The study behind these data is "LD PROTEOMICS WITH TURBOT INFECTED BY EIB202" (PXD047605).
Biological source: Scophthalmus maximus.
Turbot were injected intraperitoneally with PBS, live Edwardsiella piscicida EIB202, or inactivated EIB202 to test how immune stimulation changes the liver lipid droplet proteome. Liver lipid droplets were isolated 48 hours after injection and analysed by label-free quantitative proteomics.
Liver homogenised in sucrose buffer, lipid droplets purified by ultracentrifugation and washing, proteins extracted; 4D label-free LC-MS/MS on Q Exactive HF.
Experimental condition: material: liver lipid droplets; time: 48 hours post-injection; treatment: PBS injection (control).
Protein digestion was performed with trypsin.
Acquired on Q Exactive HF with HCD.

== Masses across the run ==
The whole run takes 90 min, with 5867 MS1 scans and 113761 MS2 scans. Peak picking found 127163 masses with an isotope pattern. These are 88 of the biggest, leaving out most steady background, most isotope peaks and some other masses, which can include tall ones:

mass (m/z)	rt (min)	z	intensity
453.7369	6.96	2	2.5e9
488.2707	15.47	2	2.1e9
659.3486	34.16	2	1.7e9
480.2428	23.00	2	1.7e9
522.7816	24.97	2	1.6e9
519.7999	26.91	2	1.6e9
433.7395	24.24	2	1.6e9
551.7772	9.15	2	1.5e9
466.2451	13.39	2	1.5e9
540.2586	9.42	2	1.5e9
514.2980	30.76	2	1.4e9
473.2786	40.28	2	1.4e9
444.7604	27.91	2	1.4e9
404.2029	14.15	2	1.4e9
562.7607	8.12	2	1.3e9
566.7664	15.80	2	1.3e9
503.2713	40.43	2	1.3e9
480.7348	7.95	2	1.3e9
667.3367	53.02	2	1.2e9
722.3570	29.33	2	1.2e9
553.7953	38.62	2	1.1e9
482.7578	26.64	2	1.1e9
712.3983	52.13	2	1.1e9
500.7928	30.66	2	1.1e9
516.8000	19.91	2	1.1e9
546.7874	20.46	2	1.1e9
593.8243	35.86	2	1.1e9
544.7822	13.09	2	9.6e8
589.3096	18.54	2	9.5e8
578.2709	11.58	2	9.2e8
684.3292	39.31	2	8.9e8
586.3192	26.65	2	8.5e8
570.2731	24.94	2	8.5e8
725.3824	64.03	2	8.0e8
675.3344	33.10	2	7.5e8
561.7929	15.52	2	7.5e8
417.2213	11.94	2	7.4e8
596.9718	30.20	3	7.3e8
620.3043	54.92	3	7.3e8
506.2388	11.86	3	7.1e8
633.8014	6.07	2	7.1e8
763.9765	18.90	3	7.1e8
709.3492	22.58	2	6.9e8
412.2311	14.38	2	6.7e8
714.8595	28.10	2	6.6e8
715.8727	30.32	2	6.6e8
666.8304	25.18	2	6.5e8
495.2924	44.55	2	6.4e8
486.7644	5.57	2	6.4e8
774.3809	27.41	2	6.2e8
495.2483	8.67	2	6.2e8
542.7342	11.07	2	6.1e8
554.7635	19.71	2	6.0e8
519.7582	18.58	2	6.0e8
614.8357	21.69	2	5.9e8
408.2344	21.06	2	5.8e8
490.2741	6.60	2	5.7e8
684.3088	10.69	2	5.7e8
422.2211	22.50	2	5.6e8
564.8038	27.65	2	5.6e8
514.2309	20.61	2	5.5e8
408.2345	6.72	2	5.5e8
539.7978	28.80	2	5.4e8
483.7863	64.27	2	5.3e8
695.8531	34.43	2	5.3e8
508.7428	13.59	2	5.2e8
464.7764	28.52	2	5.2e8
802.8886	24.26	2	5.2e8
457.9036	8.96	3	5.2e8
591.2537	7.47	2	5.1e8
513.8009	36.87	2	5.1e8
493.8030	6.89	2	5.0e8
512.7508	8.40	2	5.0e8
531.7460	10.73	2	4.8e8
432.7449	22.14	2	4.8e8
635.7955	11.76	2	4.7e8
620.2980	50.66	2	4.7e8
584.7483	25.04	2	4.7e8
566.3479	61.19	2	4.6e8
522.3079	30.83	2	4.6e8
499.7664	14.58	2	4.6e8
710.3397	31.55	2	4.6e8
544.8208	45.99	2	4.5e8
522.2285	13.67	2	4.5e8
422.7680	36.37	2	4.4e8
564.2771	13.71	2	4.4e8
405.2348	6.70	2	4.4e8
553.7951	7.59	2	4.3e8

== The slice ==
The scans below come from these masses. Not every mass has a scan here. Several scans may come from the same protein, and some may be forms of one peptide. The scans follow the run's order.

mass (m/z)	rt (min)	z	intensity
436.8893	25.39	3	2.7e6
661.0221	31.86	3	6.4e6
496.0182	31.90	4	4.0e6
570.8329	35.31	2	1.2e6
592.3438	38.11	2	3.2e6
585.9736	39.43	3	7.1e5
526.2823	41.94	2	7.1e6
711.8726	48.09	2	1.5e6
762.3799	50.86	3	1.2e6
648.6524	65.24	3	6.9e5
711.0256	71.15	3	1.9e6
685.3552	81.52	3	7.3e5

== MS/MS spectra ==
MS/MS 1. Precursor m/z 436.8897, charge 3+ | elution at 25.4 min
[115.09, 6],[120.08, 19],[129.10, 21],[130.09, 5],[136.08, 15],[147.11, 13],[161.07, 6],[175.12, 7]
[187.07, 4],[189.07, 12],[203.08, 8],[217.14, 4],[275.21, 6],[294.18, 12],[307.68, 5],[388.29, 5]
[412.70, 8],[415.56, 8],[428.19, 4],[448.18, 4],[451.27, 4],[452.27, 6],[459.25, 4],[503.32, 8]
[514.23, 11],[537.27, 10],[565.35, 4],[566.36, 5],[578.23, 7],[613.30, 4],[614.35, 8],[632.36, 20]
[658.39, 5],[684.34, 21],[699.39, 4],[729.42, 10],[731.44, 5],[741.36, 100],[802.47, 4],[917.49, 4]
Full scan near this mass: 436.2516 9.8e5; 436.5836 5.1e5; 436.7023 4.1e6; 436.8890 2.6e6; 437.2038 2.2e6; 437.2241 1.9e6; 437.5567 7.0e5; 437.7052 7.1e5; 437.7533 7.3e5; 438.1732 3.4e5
Sequences that fit: {"M[+15.9949]MLDAVEDIKK": "65%", "MM[+15.9949]LDAVEDIKK": "35%"}
The fragments leave the site open.
Protein: Methylglutaconyl-CoA hydratase mitochondrial (F2P81_009291, A0A6A4SYT2)
Labelled peaks under the best match: 129.10 [y1-H2O]; 130.09 [y1-NH3]; 147.11 [y1]; 275.21 [y2]; 307.68 [y5-H2O++]; 388.29 [y3]; 415.56 [prec-CH4SO+++]; 459.25 [y8++]; 503.32 [y4]; 514.23 [b5-CH4SO]; 578.23 [b5]; 613.30 [b6-CH4SO]; 614.35 [y5-H2O]; 632.36 [y5]; 802.47 [y7]; 917.49 [y8]

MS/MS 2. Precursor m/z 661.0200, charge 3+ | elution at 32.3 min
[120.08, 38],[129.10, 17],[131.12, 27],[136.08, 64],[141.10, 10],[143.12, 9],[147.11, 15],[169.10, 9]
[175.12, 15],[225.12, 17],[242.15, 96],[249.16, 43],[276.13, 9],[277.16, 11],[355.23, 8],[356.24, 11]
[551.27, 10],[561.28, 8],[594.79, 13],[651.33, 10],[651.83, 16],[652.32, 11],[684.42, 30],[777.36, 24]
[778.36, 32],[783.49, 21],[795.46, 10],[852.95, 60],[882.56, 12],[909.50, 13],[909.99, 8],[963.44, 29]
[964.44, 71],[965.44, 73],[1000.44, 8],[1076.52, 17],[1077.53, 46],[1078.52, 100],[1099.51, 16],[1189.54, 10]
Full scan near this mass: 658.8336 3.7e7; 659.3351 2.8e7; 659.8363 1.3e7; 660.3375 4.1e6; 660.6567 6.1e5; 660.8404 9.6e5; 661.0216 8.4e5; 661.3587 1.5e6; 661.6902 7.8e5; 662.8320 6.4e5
Sequences that fit: {"YLDGEDHGIVVVGINRPK": "90%"}
Protein: Methylglutaconyl-CoA hydratase mitochondrial (F2P81_009291, A0A6A4SYT2)
Labelled peaks: 129.10 [y1-H2O]; 136.08 [immonium Y]; 147.11 [y1]; 249.16 [a2]; 277.16 [b2]; 684.42 [y6]; 783.49 [y7]; 852.95 [y16++]; 882.56 [y8]; 909.50 [y17++]; 1000.44 [b9]; 1099.51 [b10]

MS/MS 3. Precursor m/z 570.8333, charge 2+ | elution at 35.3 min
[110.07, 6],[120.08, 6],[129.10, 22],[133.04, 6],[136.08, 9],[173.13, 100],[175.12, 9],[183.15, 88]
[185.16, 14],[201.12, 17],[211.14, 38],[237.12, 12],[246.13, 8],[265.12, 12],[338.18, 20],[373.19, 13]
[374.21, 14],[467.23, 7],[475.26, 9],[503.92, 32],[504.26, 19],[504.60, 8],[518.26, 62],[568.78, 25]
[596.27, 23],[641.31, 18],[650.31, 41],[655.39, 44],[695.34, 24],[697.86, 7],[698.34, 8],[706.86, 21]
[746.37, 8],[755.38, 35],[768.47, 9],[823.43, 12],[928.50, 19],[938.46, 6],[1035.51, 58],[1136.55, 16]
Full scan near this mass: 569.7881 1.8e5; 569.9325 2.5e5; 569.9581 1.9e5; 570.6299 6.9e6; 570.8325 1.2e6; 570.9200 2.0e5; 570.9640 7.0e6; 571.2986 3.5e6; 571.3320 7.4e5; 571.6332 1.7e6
Sequences that fit: {"IVC[+57.0215]IPVQGVR": "80%"}
Protein: Inositol monophosphatase 1 (F2P81_000017, A0A6A4TT15), if the peptide is right
Labelled peaks: 133.04 [immonium C(cam)]; 175.12 [y1]; 185.16 [a2]; 373.19 [b3]; 655.39 [y6]; 768.47 [y7]; 928.50 [y8]
Probable co-eluting peptide: SLPIYTPDKVEEYR, 3+, precursor 570.63. Ions: 201.12 [b2]; 338.18 [y2]; 467.23 [y3]; 596.27 [y4]; 695.34 [y5]; 823.43 [y6]; 938.46 [y7]; 1035.51 [y8]; 1136.55 [y9]

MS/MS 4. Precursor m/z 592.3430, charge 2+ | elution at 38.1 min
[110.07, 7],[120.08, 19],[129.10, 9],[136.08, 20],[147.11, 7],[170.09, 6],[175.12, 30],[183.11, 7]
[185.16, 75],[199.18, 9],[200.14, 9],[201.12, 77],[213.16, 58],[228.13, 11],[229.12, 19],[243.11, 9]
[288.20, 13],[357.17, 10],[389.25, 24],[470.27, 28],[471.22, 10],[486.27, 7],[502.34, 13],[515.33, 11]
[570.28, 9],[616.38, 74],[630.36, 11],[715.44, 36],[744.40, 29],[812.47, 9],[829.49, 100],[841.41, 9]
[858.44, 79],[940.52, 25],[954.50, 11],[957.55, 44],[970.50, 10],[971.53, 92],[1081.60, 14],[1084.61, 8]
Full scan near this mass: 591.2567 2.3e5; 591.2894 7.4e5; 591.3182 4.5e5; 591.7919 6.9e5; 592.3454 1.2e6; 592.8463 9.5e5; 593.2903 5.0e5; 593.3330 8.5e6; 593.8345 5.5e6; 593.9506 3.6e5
Sequences that fit: {"VLLNNDNLLR": "99%"}
Protein: F-actin-capping protein subunit alpha (LOC118308956, A0A8D3BQR1)
Labelled peaks: 175.12 [y1]; 185.16 [a2]; 200.14 [internal LN-CO]; 213.16 [b2]; 228.13 [internal LN]; 288.20 [y2]; 486.27 [y8++]; 515.33 [y4]; 630.36 [y5]; 744.40 [y6]; 841.41 [y7-NH3]; 858.44 [y7]; 954.50 [y8-NH3]; 971.53 [y8]; 1084.61 [y9]
Probable co-eluting peptide: DLQNVNITLR, 2+, precursor 593.33. Ions: 229.12 [b2]; 357.17 [b3]; 389.25 [y3]; 471.22 [b4]; 502.34 [y4]; 616.38 [y5]; 715.44 [y6]; 829.49 [y7]; 957.55 [y8]

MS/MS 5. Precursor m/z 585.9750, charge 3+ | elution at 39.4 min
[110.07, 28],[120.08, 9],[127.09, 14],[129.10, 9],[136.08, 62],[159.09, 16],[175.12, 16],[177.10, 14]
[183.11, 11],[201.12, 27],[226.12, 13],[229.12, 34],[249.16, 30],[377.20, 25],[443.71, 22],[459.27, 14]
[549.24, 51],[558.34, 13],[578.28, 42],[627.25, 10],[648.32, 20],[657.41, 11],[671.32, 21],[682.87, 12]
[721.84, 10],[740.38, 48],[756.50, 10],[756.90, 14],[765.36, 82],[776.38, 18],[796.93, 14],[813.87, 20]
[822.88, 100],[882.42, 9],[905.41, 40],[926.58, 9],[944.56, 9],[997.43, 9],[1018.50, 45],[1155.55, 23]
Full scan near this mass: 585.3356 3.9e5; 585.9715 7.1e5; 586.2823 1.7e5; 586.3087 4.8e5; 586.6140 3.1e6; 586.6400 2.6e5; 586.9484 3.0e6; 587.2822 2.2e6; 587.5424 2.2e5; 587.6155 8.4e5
Relative to scan 2, the neutral mass is about 225.13 Da lighter. Moved by the same mass, divided by the ion's charge: that scan's y8 to 657.41 (y6 here), y16++ to 740.38 (y14++ here), y17++ to 796.93 (y15++ here).
Sequences that fit: {"YLDGEDHGIVVVGINR": "99%"}
Protein: Methylglutaconyl-CoA hydratase mitochondrial (F2P81_009291, A0A6A4SYT2)
Labelled peaks: 110.07 [immonium H]; 136.08 [immonium Y]; 175.12 [y1]; 249.16 [a2]; 459.27 [y4]; 558.34 [y5]; 657.41 [y6]; 682.87 [y13++]; 740.38 [y14++]; 796.93 [y15++]; 926.58 [y9]

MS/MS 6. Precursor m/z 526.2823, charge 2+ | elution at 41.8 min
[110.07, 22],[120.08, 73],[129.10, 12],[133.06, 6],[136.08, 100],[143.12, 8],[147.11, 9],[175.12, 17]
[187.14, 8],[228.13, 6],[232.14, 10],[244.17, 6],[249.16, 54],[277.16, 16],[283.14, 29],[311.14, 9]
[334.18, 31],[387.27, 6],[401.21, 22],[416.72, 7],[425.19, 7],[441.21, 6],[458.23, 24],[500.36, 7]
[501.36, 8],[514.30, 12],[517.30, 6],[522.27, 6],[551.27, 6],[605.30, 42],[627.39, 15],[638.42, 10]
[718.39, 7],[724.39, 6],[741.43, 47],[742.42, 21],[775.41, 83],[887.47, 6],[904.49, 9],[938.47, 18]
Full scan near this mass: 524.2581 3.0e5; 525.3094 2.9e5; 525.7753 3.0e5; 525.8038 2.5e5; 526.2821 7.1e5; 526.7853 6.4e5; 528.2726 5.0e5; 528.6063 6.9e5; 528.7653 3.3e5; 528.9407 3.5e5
Sequences that fit: {"LYGIFPEGR": "99%"}
Protein: Ethanolamine kinase (F2P81_007115, A0A6A4T4T2)
Labelled peaks: 120.08 [immonium F]; 136.08 [immonium Y]; 175.12 [y1]; 232.14 [y2]; 249.16 [a2]; 277.16 [b2]; 334.18 [b3]; 441.21 [y4-NH3]; 458.23 [y4]; 605.30 [y5]; 718.39 [y6]; 775.41 [y7]; 938.47 [y8]
Probable co-eluting peptide: FYNLLPER, 2+, precursor 526.28. Ions: 311.14 [b2]; 401.21 [y3]; 514.30 [y4]; 741.43 [y6]; 904.49 [y7]

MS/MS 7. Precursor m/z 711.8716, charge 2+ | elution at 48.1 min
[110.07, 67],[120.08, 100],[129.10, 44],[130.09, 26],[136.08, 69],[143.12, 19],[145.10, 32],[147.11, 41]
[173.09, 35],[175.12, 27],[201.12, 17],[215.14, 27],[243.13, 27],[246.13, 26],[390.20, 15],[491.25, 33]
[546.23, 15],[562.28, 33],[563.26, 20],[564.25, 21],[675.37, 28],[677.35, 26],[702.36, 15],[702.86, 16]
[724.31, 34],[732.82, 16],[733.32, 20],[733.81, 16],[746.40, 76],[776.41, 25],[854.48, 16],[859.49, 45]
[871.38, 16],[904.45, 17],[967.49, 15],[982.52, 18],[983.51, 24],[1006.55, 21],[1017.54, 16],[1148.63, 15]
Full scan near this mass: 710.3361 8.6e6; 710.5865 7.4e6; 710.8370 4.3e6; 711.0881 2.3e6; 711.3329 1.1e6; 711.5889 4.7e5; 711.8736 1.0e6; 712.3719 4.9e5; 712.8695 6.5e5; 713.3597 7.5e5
Sequences that fit: {"ELYLQVLQNM[+15.9949]R": "99%"}
Protein: Inositol monophosphatase 1 (F2P81_000017, A0A6A4TT15)
Labelled peaks: 136.08 [immonium Y]; 175.12 [y1]; 215.14 [a2]; 243.13 [b2]; 564.25 [y4]; 677.35 [y5]; 746.40 [b6]; 776.41 [y6]; 859.49 [b7]; 1017.54 [y8]

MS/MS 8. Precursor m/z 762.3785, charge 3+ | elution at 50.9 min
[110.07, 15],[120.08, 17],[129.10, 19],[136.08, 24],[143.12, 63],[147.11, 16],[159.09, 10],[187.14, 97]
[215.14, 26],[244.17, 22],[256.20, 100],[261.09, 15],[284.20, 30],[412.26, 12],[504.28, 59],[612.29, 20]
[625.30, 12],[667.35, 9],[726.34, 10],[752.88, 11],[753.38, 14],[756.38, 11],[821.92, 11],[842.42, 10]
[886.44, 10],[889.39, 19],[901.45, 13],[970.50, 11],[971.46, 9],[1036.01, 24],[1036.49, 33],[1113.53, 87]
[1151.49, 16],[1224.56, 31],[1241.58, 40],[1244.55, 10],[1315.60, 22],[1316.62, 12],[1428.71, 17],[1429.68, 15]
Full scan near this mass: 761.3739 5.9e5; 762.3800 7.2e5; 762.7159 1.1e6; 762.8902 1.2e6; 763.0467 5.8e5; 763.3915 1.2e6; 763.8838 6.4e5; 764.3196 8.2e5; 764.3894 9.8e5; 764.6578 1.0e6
Sequences that fit: {"TIDGQQTIIAC[+57.0215]IEGHQFEPK": "90%"}
Protein: F-actin-capping protein subunit alpha (LOC118308956, A0A8D3BQR1)
Labelled peaks: 110.07 [immonium H]; 120.08 [immonium F]; 129.10 [y1-H2O]; 147.11 [y1]; 187.14 [a2]; 215.14 [b2]; 244.17 [y2]; 625.30 [b6-H2O]; 726.34 [b7-H2O]; 756.38 [prec-H2O+++]; 821.92 [y14++]; 842.42 [y7]; 971.46 [y8]; 1036.01 [y18++]; 1244.55 [y10]; 1315.60 [y11]; 1428.71 [y12]

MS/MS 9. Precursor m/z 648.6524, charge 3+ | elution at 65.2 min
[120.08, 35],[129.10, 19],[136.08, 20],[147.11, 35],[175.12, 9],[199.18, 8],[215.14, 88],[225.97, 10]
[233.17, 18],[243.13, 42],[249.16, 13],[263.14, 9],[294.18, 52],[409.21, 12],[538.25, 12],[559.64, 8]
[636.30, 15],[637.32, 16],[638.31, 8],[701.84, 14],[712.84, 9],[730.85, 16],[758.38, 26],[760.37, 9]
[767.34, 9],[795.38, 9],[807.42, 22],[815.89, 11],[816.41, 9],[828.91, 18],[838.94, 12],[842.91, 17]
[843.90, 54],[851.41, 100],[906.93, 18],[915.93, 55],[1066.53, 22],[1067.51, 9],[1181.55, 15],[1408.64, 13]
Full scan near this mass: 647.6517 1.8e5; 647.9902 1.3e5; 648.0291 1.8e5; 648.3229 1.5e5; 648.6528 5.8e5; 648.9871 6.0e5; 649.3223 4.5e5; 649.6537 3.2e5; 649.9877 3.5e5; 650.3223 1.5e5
Sequences that fit: unknown

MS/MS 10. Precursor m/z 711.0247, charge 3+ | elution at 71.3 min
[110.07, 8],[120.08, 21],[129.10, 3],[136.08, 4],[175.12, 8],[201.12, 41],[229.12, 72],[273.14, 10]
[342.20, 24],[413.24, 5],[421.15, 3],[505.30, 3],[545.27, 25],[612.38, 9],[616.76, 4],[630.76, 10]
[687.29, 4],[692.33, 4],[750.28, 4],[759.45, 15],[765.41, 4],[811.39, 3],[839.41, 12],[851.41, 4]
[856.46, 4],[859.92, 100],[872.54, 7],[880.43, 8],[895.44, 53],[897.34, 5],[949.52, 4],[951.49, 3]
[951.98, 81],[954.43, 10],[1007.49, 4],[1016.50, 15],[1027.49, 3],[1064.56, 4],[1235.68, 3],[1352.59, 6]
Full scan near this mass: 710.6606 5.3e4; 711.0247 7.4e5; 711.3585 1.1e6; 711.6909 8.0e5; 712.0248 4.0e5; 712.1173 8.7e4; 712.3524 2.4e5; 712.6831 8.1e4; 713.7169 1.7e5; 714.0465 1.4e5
Sequences that fit: {"VELAPLRPWDDFFPGSER": "99%"}
Protein: PRA1 family protein (F2P81_013087, A0A6A4SRN9)
Labelled peaks: 120.08 [immonium F]; 175.12 [y1]; 201.12 [a2]; 229.12 [b2]; 273.14 [y5++]; 342.20 [b3]; 413.24 [b4]; 545.27 [y5]; 765.41 [internal PLRPWD]; 811.39 [y13++]; 839.41 [y7]; 851.41 [y14-NH3++]; 859.92 [y14++]; 895.44 [y15++]; 951.98 [y16++]; 954.43 [y8]; 1007.49 [y17-H2O++]; 1016.50 [y17++]; 1352.59 [y11]

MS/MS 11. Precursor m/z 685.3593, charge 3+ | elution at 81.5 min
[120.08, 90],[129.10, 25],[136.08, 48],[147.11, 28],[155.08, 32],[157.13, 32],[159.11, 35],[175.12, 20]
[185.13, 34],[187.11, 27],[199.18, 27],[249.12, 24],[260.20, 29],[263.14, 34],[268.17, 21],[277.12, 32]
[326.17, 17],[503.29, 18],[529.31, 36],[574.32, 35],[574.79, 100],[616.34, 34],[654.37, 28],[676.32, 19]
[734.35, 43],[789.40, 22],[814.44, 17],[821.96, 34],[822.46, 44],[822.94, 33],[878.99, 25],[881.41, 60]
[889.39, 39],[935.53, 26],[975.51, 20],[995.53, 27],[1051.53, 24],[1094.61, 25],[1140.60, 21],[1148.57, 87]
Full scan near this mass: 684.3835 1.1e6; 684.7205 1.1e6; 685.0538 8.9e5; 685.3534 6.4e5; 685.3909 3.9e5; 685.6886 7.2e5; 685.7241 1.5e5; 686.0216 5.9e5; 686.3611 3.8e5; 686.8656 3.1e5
Sequences that fit: {"SVIFC[+57.0215]SLVPGIFC[+57.0215]AGADLK": "90%"}
Protein: Methylglutaconyl-CoA hydratase mitochondrial (F2P81_009291, A0A6A4SYT2)
Labelled peaks: 120.08 [immonium F]; 129.10 [y1-H2O]; 147.11 [y1]; 155.08 [internal PG]; 159.11 [a2]; 187.11 [b2]; 260.20 [y2]; 268.17 [internal PGI]; 503.29 [y5]; 574.32 [y6]; 574.79 [y11++]; 676.32 [b6-H2O]; 734.35 [y7]; 789.40 [b7-H2O]; 881.41 [y8]; 975.51 [y18-NH3++]; 1051.53 [y10]; 1148.57 [y11]

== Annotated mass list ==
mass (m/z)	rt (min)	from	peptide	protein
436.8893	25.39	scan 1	M[+15.9949]MLDAVEDIKK (site uncertain)	Methylglutaconyl-CoA hydratase mitochondrial (A0A6A4SYT2)
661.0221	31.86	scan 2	YLDGEDHGIVVVGINRPK	Methylglutaconyl-CoA hydratase mitochondrial (A0A6A4SYT2)
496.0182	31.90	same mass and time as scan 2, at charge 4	YLDGEDHGIVVVGINRPK	Methylglutaconyl-CoA hydratase mitochondrial (A0A6A4SYT2)
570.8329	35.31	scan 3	IVC[+57.0215]IPVQGVR (uncertain)	Inositol monophosphatase 1 (A0A6A4TT15), if the peptide is right
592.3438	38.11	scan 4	VLLNNDNLLR	F-actin-capping protein subunit alpha (A0A8D3BQR1)
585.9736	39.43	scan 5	YLDGEDHGIVVVGINR	Methylglutaconyl-CoA hydratase mitochondrial (A0A6A4SYT2)
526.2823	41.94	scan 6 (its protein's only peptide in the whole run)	LYGIFPEGR	Ethanolamine kinase (A0A6A4T4T2) (rests on one peptide)
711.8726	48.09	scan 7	ELYLQVLQNM[+15.9949]R	Inositol monophosphatase 1 (A0A6A4TT15)
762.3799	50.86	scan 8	TIDGQQTIIAC[+57.0215]IEGHQFEPK	F-actin-capping protein subunit alpha (A0A8D3BQR1)
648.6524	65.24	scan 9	unknown	-
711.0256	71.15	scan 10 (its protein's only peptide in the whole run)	VELAPLRPWDDFFPGSER	PRA1 family protein (A0A6A4SRN9) (rests on one peptide)
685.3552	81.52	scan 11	SVIFC[+57.0215]SLVPGIFC[+57.0215]AGADLK	Methylglutaconyl-CoA hydratase mitochondrial (A0A6A4SYT2)

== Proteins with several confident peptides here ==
- Scans 1, 2, 5 and 11: 4 peptides of Methylglutaconyl-CoA hydratase mitochondrial (F2P81_009291, A0A6A4SYT2). These scans cover residues 64-81, 93-103 and 109-127 of its 322 residues.
- Scans 4 and 8: 2 peptides of F-actin-capping protein subunit alpha (LOC118308956, A0A8D3BQR1). These scans cover residues 73-82 and 182-201 of its 321 residues.